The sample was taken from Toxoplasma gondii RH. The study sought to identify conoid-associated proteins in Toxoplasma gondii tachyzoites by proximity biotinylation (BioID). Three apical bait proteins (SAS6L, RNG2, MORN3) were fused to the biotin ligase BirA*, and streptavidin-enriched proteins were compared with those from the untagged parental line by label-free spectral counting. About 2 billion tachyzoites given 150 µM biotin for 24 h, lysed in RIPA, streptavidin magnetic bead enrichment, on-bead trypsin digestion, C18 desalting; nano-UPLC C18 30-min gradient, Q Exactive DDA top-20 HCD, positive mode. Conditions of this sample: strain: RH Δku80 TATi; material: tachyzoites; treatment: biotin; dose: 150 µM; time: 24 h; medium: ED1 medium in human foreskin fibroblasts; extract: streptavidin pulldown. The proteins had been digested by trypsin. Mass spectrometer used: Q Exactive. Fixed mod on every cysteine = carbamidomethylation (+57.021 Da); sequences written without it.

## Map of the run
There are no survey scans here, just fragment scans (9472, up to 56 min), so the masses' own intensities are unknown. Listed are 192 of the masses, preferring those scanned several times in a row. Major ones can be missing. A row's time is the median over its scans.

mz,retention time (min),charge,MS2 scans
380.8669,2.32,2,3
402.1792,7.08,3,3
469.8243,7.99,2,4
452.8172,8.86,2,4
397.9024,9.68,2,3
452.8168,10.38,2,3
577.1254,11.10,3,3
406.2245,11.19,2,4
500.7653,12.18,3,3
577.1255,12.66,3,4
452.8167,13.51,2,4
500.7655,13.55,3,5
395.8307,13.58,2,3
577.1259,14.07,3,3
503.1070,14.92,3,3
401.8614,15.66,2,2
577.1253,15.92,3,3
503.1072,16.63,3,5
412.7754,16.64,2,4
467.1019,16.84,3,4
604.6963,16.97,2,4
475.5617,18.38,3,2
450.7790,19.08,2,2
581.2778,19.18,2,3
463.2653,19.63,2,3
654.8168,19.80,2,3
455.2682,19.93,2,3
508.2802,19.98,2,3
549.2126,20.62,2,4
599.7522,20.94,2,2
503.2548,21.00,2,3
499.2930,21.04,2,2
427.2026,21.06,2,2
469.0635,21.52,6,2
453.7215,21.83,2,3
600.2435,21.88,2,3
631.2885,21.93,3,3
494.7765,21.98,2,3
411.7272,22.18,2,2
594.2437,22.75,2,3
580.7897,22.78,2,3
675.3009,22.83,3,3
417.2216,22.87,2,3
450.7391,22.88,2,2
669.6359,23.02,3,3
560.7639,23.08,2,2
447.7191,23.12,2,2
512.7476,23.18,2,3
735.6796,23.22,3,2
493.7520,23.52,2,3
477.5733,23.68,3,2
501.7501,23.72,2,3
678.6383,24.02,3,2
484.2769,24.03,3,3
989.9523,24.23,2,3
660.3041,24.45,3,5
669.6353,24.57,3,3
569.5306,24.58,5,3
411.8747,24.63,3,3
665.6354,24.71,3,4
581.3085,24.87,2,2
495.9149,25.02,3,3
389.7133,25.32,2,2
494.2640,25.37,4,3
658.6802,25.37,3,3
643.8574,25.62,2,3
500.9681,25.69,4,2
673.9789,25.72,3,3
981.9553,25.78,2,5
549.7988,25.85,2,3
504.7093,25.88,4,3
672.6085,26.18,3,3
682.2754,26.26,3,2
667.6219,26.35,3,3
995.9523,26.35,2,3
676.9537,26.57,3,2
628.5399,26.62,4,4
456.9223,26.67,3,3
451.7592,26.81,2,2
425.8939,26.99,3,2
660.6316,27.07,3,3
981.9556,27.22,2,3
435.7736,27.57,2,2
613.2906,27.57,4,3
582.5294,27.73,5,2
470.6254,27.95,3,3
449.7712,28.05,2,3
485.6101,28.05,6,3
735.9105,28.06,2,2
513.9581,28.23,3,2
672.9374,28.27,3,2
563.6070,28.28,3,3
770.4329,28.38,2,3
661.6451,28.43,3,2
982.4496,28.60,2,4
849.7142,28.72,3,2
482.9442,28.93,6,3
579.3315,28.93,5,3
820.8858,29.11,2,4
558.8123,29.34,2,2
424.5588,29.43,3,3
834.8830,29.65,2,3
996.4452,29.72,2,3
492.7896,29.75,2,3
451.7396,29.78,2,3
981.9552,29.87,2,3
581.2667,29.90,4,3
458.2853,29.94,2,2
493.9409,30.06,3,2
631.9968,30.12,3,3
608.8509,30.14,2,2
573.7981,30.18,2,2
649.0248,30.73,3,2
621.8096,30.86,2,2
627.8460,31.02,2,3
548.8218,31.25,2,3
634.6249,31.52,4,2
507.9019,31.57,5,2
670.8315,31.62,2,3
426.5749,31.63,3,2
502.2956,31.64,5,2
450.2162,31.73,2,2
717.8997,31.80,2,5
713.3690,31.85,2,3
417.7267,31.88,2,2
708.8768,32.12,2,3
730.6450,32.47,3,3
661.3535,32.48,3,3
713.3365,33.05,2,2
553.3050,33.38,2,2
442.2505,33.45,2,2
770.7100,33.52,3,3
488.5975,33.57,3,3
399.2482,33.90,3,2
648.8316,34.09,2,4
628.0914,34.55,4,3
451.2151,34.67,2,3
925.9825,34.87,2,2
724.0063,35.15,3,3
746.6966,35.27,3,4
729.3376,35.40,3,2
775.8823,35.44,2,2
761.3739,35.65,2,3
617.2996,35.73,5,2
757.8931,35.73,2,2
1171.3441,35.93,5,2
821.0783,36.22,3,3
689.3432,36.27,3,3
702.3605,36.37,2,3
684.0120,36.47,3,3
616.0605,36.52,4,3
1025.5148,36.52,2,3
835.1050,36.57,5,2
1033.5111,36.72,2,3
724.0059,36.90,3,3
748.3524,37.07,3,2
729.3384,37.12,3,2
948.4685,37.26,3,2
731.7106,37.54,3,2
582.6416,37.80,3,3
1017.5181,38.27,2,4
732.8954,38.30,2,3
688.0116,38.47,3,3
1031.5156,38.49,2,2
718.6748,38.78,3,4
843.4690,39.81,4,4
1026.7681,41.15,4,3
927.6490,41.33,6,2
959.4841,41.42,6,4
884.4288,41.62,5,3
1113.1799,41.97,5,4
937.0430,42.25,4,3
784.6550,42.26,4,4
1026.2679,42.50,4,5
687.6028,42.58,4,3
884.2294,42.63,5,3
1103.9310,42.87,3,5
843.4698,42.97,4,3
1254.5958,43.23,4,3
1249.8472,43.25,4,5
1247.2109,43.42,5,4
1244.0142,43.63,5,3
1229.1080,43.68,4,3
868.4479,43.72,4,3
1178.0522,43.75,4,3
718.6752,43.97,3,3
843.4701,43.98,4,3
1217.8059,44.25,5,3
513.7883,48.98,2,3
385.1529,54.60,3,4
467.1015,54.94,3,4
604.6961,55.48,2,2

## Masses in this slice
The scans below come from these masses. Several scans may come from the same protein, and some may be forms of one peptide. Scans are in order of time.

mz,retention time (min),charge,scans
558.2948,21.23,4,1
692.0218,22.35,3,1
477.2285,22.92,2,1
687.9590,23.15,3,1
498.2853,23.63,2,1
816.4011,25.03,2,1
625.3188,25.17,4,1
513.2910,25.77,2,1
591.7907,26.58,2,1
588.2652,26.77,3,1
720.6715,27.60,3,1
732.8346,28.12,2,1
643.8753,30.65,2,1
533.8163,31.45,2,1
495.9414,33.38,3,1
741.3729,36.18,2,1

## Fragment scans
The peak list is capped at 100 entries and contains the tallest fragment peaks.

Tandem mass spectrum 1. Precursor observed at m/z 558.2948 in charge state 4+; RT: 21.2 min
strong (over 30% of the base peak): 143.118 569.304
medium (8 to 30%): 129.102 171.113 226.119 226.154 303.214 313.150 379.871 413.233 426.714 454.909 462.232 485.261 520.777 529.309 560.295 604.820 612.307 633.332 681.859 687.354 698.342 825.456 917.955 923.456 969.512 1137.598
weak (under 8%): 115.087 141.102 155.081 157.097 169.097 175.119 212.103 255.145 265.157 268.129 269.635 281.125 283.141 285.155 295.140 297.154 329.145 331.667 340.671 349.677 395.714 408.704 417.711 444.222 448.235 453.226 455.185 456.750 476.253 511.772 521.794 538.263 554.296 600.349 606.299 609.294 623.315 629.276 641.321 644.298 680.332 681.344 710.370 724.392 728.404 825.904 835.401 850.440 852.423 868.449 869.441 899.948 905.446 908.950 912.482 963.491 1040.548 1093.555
Proposed peptide: AVPKPSGSSGPGAPAGSPQAPEKR (0.99)
Protein: Acetyl-coA carboxylase ACC2 (TGRH88_058840, A0A7J6JU05)
Peak annotations: 141.102 AP-CO internal, 143.118 a_2, 155.081 GP internal, 169.097 AP internal, 171.113 b_2, 175.119 y_1, 212.103 GPG internal, 226.119 PQ internal, 226.154 PK internal, 265.157 y_4++, 283.141 GPGA internal, 295.140 SPQ-H2O internal, 297.154 PQA internal, 303.214 y_2, 313.150 SPQ internal, 329.145 PSGS internal, 379.871 y_11+++, 413.233 y_7++, 448.235 y_8-NH3++, 454.909 y_14+++, 456.750 y_8++, 476.253 y_9-H2O++, 485.261 y_9++, 511.772 b_12++, 520.777 y_10++, 529.309 y_4, 538.263 PAGSPQ internal, 554.296 PKPSGS internal, 560.295 y_11-H2O++, 569.304 y_11++, 600.349 y_5, 604.820 y_12++, 612.307 y_20+++, 633.332 y_13++, 681.859 y_14++, 687.354 y_22+++, 710.370 y_15++, 724.392 b_8, 728.404 y_6, 825.456 y_7, 825.904 y_18++, 850.440 b_10-H2O, 868.449 b_10, 899.948 b_21++, 908.950 y_20-H2O++, 912.482 y_8, 917.955 y_20++, 969.512 y_9, 1040.548 y_10, 1093.555 b_13, 1137.598 y_11

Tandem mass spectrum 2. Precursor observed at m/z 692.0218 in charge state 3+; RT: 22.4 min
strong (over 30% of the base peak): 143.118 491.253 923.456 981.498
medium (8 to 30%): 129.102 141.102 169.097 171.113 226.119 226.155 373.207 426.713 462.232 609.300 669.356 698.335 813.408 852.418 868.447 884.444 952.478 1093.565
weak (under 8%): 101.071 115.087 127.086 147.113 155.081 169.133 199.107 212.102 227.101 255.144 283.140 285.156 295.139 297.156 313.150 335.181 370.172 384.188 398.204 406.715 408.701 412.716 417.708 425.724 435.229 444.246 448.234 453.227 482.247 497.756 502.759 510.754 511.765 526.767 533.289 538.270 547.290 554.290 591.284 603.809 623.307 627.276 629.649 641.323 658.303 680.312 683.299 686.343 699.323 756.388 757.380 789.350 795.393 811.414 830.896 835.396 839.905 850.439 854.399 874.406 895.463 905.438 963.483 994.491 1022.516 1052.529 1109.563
Relative to scan 1, the neutral mass is about 156.11 Da lighter. Recurring here: scan 1's b_2, b_10, b_12++ and b_13. Moved by the same mass, divided by the ion's charge: scan 1's y_2 to 147.113 (y_1 here), y_4 to 373.207 (y_3 here), y_5 to 444.246 (y_4 here), y_7 to 669.356 (y_6 here), y_7++ to 335.181 (y_6++ here).
Proposed peptide: AVPKPSGSSGPGAPAGSPQAPEK (0.99)
Protein: Acetyl-coA carboxylase ACC2 (TGRH88_058840, A0A7J6JU05)
Peak annotations: 101.071 Q immonium, 127.086 GP-CO internal, 129.102 y_1-H2O, 141.102 AP-CO internal, 143.118 a_2, 147.113 y_1, 155.081 GP internal, 169.097 AP internal, 171.113 b_2, 199.107 PE-CO internal, 212.102 GPG internal, 226.119 PQ internal, 226.155 PK internal, 227.101 PE internal, 283.140 GPGA internal, 295.139 SPQ-H2O internal, 297.156 PQA internal, 313.150 SPQ internal, 335.181 y_6++, 370.172 GSPQ internal, 373.207 y_3, 384.188 SPQA internal, 398.204 y_8-H2O++, 425.724 b_10-H2O++, 444.246 y_4, 482.247 y_10-H2O++, 491.253 y_10++, 502.759 b_12-H2O++, 511.765 b_12++, 526.767 y_11++, 547.290 b_13++, 554.290 y_5-H2O, 603.809 y_13++, 623.307 y_14-H2O++, 669.356 y_6, 686.343 precursor-NH3+++, 756.388 y_7, 795.393 y_8-H2O, 813.408 y_8, 830.896 y_19-H2O++, 839.905 y_19++, 850.439 b_10-H2O, 868.447 b_10, 884.444 y_9, 952.478 y_21++, 963.483 y_10-H2O, 981.498 y_10, 1022.516 b_12, 1052.529 y_11, 1093.565 b_13, 1109.563 y_12

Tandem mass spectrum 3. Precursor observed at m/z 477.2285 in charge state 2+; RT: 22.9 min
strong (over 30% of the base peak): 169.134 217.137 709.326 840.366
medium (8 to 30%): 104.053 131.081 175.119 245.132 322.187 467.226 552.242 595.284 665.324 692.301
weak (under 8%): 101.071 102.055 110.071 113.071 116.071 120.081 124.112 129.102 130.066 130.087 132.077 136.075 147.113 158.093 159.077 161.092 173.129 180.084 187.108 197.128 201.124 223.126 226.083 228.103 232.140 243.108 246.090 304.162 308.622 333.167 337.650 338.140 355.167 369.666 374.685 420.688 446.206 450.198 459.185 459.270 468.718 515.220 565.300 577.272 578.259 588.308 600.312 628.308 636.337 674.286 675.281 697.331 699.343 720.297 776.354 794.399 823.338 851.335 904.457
Proposed peptide: LMNQYER (0.99)
Protein: Acetyl-coA carboxylase ACC2 (TGRH88_058840, A0A7J6JU05)
Peak annotations: 101.071 Q immonium, 102.055 E immonium, 104.053 M immonium, 136.075 Y immonium, 158.093 y_1-NH3, 175.119 y_1, 217.137 a_2, 243.108 NQ internal, 245.132 b_2, 246.090 MN internal, 304.162 y_2, 355.167 y_5++, 420.688 y_6++, 450.198 y_3-NH3, 467.226 y_3, 468.718 precursor-NH3++, 577.272 y_4-H2O, 578.259 y_4-NH3, 595.284 y_4, 692.301 y_5-NH3, 709.326 y_5, 823.338 y_6-NH3, 840.366 y_6

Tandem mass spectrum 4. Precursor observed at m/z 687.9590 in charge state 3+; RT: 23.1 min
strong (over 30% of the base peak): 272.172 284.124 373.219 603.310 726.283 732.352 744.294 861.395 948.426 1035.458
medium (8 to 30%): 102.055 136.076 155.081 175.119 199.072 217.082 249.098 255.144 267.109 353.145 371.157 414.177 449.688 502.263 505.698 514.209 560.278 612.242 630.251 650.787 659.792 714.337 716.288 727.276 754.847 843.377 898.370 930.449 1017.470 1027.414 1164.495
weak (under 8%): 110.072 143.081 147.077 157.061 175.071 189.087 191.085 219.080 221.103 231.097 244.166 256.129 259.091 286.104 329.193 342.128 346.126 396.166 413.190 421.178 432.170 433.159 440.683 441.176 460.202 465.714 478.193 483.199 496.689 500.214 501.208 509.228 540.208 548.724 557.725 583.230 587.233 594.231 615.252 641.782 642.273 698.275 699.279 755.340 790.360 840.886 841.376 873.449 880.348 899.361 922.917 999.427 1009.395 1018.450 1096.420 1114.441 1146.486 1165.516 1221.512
Proposed peptide: EHFSENPGESSEETETPR (0.99)
Protein: Acetyl-coA carboxylase ACC2 (TGRH88_058840, A0A7J6JU05)
Peak annotations: 102.055 a_1, 110.072 H immonium, 147.077 SS-CO internal, 155.081 PG internal, 157.061 SS-H2O internal, 175.071 SS internal, 175.119 y_1, 189.087 SE-CO internal, 199.072 SE-H2O internal, 217.082 SE internal, 231.097 ET internal, 249.098 b_2-H2O, 255.144 y_2-NH3, 259.091 EE internal, 267.109 b_2, 272.172 y_2, 284.124 PGE internal, 346.126 SEE internal, 371.157 PGES internal, 373.219 y_3, 396.166 b_3-H2O, 414.177 b_3, 421.178 b_7++, 433.159 ESSE internal, 440.683 b_8-H2O++, 441.176 b_8-NH3++, 449.688 b_8++, 465.714 y_8-H2O++, 478.193 FSEN internal, 483.199 b_4-H2O, 501.208 b_4, 502.263 y_4, 505.698 b_9-NH3++, 509.228 y_9-H2O++, 514.209 b_9++, 548.724 b_10-H2O++, 557.725 b_10++, 587.233 PGESSE internal, 603.310 y_5, 612.242 b_5-H2O, 630.251 b_5, 650.787 y_12-H2O++, 659.792 y_12++, 714.337 y_6-H2O, 726.283 b_6-H2O, 732.352 y_6, 744.294 b_6, 843.377 y_7-H2O, 861.395 y_7, 898.370 b_8, 948.426 y_8, 1009.395 b_9-H2O, 1027.414 b_9, 1035.458 y_9, 1114.441 b_10, 1146.486 y_10-H2O, 1164.495 y_10, 1221.512 y_11

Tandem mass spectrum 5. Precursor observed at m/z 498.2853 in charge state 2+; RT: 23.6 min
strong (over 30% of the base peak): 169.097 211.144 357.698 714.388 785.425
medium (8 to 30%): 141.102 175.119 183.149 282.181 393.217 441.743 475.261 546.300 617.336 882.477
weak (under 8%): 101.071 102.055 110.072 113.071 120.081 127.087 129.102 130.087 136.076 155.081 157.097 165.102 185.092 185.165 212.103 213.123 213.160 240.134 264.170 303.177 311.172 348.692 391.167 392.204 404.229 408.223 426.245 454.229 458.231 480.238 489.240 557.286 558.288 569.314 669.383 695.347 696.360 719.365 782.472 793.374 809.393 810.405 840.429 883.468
Proposed peptide: LPAPAAATGAR (0.99)
Protein: Acetyl-coA carboxylase ACC2 (TGRH88_058840, A0A7J6JU05)
Peak annotations: 141.102 PA-CO internal, 169.097 PA internal, 175.119 y_1, 183.149 a_2, 211.144 b_2, 240.134 APA internal, 264.170 b_3-H2O, 282.181 b_3, 303.177 y_3, 311.172 APAA internal, 348.692 y_8-H2O++, 357.698 y_8++, 393.217 y_9++, 404.229 y_4, 408.223 PAPAA internal, 441.743 y_10++, 458.231 y_5-NH3, 475.261 y_5, 546.300 y_6, 617.336 y_7, 714.388 y_8, 785.425 y_9, 882.477 y_10

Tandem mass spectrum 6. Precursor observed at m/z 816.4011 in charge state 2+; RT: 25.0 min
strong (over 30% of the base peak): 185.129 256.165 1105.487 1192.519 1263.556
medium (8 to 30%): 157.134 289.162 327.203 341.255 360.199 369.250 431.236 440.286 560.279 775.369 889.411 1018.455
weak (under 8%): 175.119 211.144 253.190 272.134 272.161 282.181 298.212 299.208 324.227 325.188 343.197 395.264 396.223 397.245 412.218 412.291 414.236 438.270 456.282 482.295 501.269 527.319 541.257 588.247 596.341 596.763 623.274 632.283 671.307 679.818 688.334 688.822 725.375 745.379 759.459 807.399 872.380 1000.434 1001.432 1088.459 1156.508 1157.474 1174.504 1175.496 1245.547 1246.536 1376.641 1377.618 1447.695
Proposed peptide: ALAIASSENSQEAANR (0.99)
Protein: Acetyl-coA carboxylase ACC2 (TGRH88_058840, A0A7J6JU05)
Peak annotations: 157.134 a_2, 175.119 y_1, 185.129 b_2, 256.165 b_3, 272.134 y_2-NH3, 272.161 IAS internal, 289.162 y_2, 298.212 LAI internal, 341.255 a_4, 343.197 AIAS internal, 360.199 y_3, 369.250 b_4, 412.291 a_5, 431.236 y_4, 440.286 b_5, 527.319 b_6, 560.279 y_5, 588.247 y_11-NH3++, 596.341 b_7-H2O, 596.763 y_11++, 623.274 y_12-H2O++, 632.283 y_12++, 671.307 y_6-NH3, 679.818 y_13-H2O++, 688.334 y_6, 688.822 y_13++, 775.369 y_7, 807.399 precursor-H2O++, 872.380 y_8-NH3, 889.411 y_8, 1001.432 y_9-NH3, 1018.455 y_9, 1088.459 y_10-NH3, 1105.487 y_10, 1174.504 y_11-H2O, 1175.496 y_11-NH3, 1192.519 y_11, 1245.547 y_12-H2O, 1246.536 y_12-NH3, 1263.556 y_12, 1376.641 y_13

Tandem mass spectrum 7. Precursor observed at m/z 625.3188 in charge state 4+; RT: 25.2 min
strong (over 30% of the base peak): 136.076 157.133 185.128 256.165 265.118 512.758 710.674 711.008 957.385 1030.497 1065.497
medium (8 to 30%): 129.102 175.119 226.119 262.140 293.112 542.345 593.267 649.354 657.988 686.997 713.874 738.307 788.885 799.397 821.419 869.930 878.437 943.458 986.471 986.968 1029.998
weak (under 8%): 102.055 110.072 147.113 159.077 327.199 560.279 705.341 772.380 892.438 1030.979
Relative to scan 6, this peptide measures about 866.46 Da heavier. Shared peaks include that scan's b_2, b_3 and y_1. Shifted by that mass, divided by the ion's charge: that scan's y_11++ to 1029.998 (y_19++ here), y_12++ to 1065.497 (y_20++ here).
Proposed peptide: ALAIASSENSQEAANRDLDKAPAR (0.90)
Protein: Acetyl-coA carboxylase ACC2 (TGRH88_058840, A0A7J6JU05)
Peak annotations: 102.055 E immonium, 157.133 a_2, 159.077 AS internal, 175.119 y_1, 185.128 b_2, 256.165 b_3, 542.345 y_5, 649.354 y_12++, 657.988 y_18+++, 686.997 y_19+++, 710.674 y_20+++, 711.008 y_20+++ iso1, 713.874 y_13++, 821.419 y_15++, 869.930 y_16-NH3++, 878.437 y_16++, 986.471 y_18++, 986.968 y_18++ iso1, 1029.998 y_19++, 1030.497 y_19++ iso1, 1065.497 y_20++

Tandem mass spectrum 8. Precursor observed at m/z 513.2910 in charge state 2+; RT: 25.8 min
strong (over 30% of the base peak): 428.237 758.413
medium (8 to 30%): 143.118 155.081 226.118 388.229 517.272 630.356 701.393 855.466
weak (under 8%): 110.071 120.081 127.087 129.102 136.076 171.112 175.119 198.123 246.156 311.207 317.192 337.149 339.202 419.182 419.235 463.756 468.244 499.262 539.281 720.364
Proposed peptide: VAPGALEAAAR (0.99)
Protein: Acetyl-coA carboxylase ACC2 (TGRH88_058840, A0A7J6JU05)
Peak annotations: 127.087 PG-CO internal, 143.118 a_2, 155.081 PG internal, 171.112 b_2, 175.119 y_1, 226.118 APG internal, 246.156 y_2, 317.192 y_3, 339.202 PGAL internal, 388.229 y_4, 419.235 y_9-H2O++, 428.237 y_9++, 463.756 y_10++, 468.244 PGALE internal, 499.262 y_5-H2O, 517.272 y_5, 539.281 PGALEA internal, 630.356 y_6, 701.393 y_7, 758.413 y_8, 855.466 y_9

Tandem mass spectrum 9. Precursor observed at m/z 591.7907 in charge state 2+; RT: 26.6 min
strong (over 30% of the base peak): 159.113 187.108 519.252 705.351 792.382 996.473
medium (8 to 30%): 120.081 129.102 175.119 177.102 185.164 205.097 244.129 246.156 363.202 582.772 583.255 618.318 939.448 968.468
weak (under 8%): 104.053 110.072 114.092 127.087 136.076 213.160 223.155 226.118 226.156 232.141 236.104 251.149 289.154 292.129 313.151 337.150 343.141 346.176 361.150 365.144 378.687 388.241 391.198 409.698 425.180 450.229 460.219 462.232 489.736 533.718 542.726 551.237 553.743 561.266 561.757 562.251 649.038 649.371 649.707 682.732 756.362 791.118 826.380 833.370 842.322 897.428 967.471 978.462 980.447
Proposed peptide: SVGFSSVGSEAR (0.99)
Protein: Acetyl-coA carboxylase ACC2 (TGRH88_058840, A0A7J6JU05)
Peak annotations: 120.081 F immonium, 159.113 a_2, 175.119 y_1, 177.102 GF-CO internal, 187.108 b_2, 205.097 GF internal, 226.118 b_3-H2O, 244.129 b_3, 246.156 y_2, 292.129 GFS internal, 363.202 a_4, 391.198 b_4, 460.219 b_5-H2O, 462.232 y_4, 489.736 y_10-H2O++, 519.252 y_5, 618.318 y_6, 705.351 y_7, 792.382 y_8, 939.448 y_9, 978.462 y_10-H2O, 996.473 y_10

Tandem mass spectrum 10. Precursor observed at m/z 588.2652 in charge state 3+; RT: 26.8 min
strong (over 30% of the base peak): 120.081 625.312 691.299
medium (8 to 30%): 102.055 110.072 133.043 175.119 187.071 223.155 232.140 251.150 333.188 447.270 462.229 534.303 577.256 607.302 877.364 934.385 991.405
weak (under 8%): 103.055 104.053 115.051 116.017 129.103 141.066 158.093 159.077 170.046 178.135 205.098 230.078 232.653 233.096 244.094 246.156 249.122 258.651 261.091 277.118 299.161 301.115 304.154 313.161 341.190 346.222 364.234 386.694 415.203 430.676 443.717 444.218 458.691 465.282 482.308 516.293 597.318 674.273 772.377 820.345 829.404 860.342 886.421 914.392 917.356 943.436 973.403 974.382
Proposed peptide: HILTCFGGGENDETGR (0.99)
Protein: Acetyl-coA carboxylase ACC2 (TGRH88_058840, A0A7J6JU05)
Peak annotations: 102.055 E immonium, 110.072 H immonium, 115.051 GG internal, 120.081 F immonium, 133.043 C(cam) immonium, 141.066 TG-H2O internal, 158.093 y_1-NH3, 159.077 TG internal, 175.119 y_1, 187.071 GE internal, 205.098 FG internal, 223.155 a_2, 230.078 ND internal, 232.140 y_2, 244.094 EN internal, 251.150 b_2, 301.115 GEN internal, 304.154 b_5-H2O++, 313.161 b_5++, 333.188 y_3, 346.222 b_3-H2O, 364.234 b_3, 386.694 b_6++, 415.203 b_7++, 430.676 y_8-NH3++, 443.717 b_8++, 444.218 y_4-H2O, 447.270 b_4-H2O, 458.691 y_9-H2O++, 462.229 y_4, 465.282 b_4, 577.256 y_5, 597.318 a_5, 607.302 b_5-H2O, 625.312 b_5, 674.273 y_6-NH3, 691.299 y_6, 772.377 b_6, 820.345 y_7, 829.404 b_7, 860.342 y_8-NH3, 877.364 y_8, 886.421 b_8, 917.356 y_9-NH3, 934.385 y_9, 943.436 b_9, 973.403 y_10-H2O, 974.382 y_10-NH3, 991.405 y_10

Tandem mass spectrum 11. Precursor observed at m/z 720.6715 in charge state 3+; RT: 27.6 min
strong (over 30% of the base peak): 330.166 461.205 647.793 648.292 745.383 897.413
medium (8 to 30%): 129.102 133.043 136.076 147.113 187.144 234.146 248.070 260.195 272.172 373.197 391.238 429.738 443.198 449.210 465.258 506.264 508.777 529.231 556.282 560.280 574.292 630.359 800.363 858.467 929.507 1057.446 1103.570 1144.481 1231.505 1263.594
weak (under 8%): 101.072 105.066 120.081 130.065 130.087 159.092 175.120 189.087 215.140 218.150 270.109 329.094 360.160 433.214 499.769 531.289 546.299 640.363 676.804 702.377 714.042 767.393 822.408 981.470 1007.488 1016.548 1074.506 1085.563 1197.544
Proposed peptide: RVSSTVDLASSCPSTCSFAK (0.99)
Protein: Acetyl-coA carboxylase ACC2 (TGRH88_058840, A0A7J6JU05)
Peak annotations: 120.081 F immonium, 129.102 y_1-H2O, 130.087 y_1-NH3, 133.043 C(cam) immonium, 147.113 y_1, 189.087 ST internal, 218.150 y_2, 248.070 SC internal, 373.197 b_7++, 429.738 b_8++, 449.210 y_8++, 465.258 b_9++, 499.769 b_10-H2O++, 508.777 b_10++, 529.231 y_9++, 531.289 b_5, 630.359 b_6, 745.383 b_7, 800.363 y_7, 858.467 b_8, 897.413 y_8, 929.507 b_9, 1016.548 b_10, 1057.446 y_9, 1085.563 b_11-H2O, 1103.570 b_11, 1144.481 y_10, 1231.505 y_11, 1263.594 b_12

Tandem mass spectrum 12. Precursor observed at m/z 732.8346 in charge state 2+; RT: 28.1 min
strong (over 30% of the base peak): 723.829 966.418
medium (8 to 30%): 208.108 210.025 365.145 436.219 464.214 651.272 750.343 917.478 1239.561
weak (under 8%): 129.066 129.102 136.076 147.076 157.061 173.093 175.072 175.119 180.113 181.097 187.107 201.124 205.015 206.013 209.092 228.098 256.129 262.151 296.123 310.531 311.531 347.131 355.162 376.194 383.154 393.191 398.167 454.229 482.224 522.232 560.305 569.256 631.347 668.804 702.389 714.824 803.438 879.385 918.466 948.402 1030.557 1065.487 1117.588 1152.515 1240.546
Proposed peptide: QPSSVSEVEEMSR (0.99)
Protein: Acetyl-coA carboxylase ACC2 (TGRH88_058840, A0A7J6JU05)
Peak annotations: 147.076 SS-CO internal, 157.061 SS-H2O internal, 175.072 SS internal, 175.119 y_1, 187.107 SV internal, 208.108 b_2-H2O, 209.092 b_2-NH3, 262.151 y_2, 296.123 b_3-NH3, 383.154 b_4-NH3, 393.191 y_3, 482.224 b_5-NH3, 522.232 y_4, 569.256 b_6-NH3, 651.272 y_5, 668.804 y_12++, 723.829 precursor-H2O++, 750.343 y_6, 879.385 y_7, 948.402 y_8-H2O, 966.418 y_8, 1065.487 y_9, 1152.515 y_10

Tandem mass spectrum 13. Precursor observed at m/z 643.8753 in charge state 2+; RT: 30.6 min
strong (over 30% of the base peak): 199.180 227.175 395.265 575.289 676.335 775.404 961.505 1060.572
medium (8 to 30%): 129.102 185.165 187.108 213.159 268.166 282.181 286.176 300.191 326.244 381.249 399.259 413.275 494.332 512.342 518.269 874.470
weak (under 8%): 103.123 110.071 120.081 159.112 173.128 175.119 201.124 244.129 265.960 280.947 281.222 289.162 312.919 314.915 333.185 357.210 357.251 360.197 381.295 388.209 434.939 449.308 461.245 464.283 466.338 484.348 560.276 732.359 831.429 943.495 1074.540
Proposed peptide: ILVSVVTGGTAGGR (0.99)
Protein: Acetyl-coA carboxylase ACC2 (TGRH88_058840, A0A7J6JU05)
Peak annotations: 159.112 VS-CO internal, 173.128 VT-CO internal, 175.119 y_1, 185.165 LV-CO internal, 187.108 VS internal, 199.180 a_2, 201.124 VT internal, 213.159 LV internal, 227.175 b_2, 268.166 VSV-H2O internal, 282.181 LVS-H2O internal, 286.176 VSV internal, 289.162 y_3, 300.191 LVS internal, 326.244 b_3, 357.210 VVTG internal, 360.197 y_4, 388.209 y_9++, 395.265 b_4-H2O, 399.259 LVSV internal, 413.275 b_4, 461.245 y_5, 484.348 a_5, 494.332 b_5-H2O, 512.342 b_5, 518.269 y_6, 575.289 y_7, 676.335 y_8, 775.404 y_9, 874.470 y_10, 943.495 y_11-H2O, 961.505 y_11, 1060.572 y_12

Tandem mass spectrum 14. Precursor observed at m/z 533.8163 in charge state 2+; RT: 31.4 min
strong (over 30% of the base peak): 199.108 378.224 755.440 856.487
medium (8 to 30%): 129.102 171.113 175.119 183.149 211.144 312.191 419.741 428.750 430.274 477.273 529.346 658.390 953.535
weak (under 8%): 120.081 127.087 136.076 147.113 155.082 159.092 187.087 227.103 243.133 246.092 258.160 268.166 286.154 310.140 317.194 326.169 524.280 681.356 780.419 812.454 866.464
Proposed peptide: LPTPEVLAAR (0.99)
Protein: Acetyl-coA carboxylase ACC2 (TGRH88_058840, A0A7J6JU05)
Peak annotations: 171.113 PT-CO internal, 175.119 y_1, 183.149 a_2, 199.108 PT internal, 211.144 b_2, 227.103 PE internal, 312.191 b_3, 317.194 y_3, 326.169 PEV internal, 378.224 y_7++, 419.741 y_8-H2O++, 428.750 y_8++, 430.274 y_4, 477.273 y_9++, 529.346 y_5, 658.390 y_6, 755.440 y_7, 856.487 y_8, 953.535 y_9

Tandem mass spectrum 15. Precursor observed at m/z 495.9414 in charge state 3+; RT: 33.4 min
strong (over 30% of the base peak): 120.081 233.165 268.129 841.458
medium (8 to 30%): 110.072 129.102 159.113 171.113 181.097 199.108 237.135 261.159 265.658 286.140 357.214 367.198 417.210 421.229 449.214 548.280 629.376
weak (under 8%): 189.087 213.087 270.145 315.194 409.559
Proposed peptide: FIPTSVPDVHVFK (0.90)
Protein: Acetyl-coA carboxylase ACC2 (TGRH88_058840, A0A7J6JU05)
Peak annotations: 110.072 H immonium, 120.081 F immonium, 129.102 y_1-H2O, 171.113 PT-CO internal, 181.097 PT-H2O internal, 189.087 TS internal, 199.108 PT internal, 213.087 PD internal, 233.165 a_2, 237.135 VH internal, 261.159 b_2, 265.658 y_4++, 268.129 PTS-H2O internal, 286.140 PTS internal, 315.194 y_5++, 421.229 y_7++, 449.214 PDVH internal, 548.280 PDVHV internal, 629.376 y_5, 841.458 y_7

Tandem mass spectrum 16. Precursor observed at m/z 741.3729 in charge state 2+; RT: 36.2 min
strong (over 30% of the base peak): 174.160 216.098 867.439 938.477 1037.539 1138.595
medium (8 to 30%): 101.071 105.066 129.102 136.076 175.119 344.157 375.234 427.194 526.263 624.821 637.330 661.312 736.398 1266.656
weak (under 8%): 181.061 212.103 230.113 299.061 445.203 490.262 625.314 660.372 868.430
Proposed peptide: SQQTVAMVFDSIR (0.99)
Protein: Acetyl-coA carboxylase ACC2 (TGRH88_058840, A0A7J6JU05)
Peak annotations: 101.071 Q immonium, 175.119 y_1, 212.103 QT-H2O internal, 216.098 b_2, 230.113 QT internal, 344.157 b_3, 375.234 y_3, 427.194 b_4-H2O, 445.203 b_4, 490.262 y_4, 526.263 b_5-H2O, 624.821 y_11-H2O++, 625.314 y_11-NH3++, 637.330 y_5, 736.398 y_6, 867.439 y_7, 938.477 y_8, 1037.539 y_9, 1138.595 y_10, 1266.656 y_11

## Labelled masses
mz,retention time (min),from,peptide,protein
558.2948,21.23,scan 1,AVPKPSGSSGPGAPAGSPQAPEKR,Acetyl-coA carboxylase ACC2 (A0A7J6JU05)
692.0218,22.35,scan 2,AVPKPSGSSGPGAPAGSPQAPEK,Acetyl-coA carboxylase ACC2 (A0A7J6JU05)
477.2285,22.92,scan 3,LMNQYER,Acetyl-coA carboxylase ACC2 (A0A7J6JU05)
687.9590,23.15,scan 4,EHFSENPGESSEETETPR,Acetyl-coA carboxylase ACC2 (A0A7J6JU05)
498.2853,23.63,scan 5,LPAPAAATGAR,Acetyl-coA carboxylase ACC2 (A0A7J6JU05)
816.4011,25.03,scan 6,ALAIASSENSQEAANR,Acetyl-coA carboxylase ACC2 (A0A7J6JU05)
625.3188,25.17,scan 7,ALAIASSENSQEAANRDLDKAPAR,Acetyl-coA carboxylase ACC2 (A0A7J6JU05)
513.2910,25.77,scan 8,VAPGALEAAAR,Acetyl-coA carboxylase ACC2 (A0A7J6JU05)
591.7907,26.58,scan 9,SVGFSSVGSEAR,Acetyl-coA carboxylase ACC2 (A0A7J6JU05)
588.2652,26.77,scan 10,HILTCFGGGENDETGR,Acetyl-coA carboxylase ACC2 (A0A7J6JU05)
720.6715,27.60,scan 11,RVSSTVDLASSCPSTCSFAK,Acetyl-coA carboxylase ACC2 (A0A7J6JU05)
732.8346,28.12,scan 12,QPSSVSEVEEMSR,Acetyl-coA carboxylase ACC2 (A0A7J6JU05)
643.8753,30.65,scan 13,ILVSVVTGGTAGGR,Acetyl-coA carboxylase ACC2 (A0A7J6JU05)
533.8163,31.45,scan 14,LPTPEVLAAR,Acetyl-coA carboxylase ACC2 (A0A7J6JU05)
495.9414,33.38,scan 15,FIPTSVPDVHVFK,Acetyl-coA carboxylase ACC2 (A0A7J6JU05)
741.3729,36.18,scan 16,SQQTVAMVFDSIR,Acetyl-coA carboxylase ACC2 (A0A7J6JU05)

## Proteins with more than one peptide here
- Scans 1, 2, 3, 4, 5, 6, 7, 8, 9, 10, 11, 12, 13, 14, 15 and 16: 16 peptides of Acetyl-coA carboxylase ACC2 (TGRH88_058840, A0A7J6JU05). These scans cover residues 1747-1771, 1783-1802, 1901-1916, 1920-1932, 2088-2105, 2115-2124, 2171-2194, 2255-2302, 2321-2334, 2438-2448 and 2450-2456 of its 3400 residues.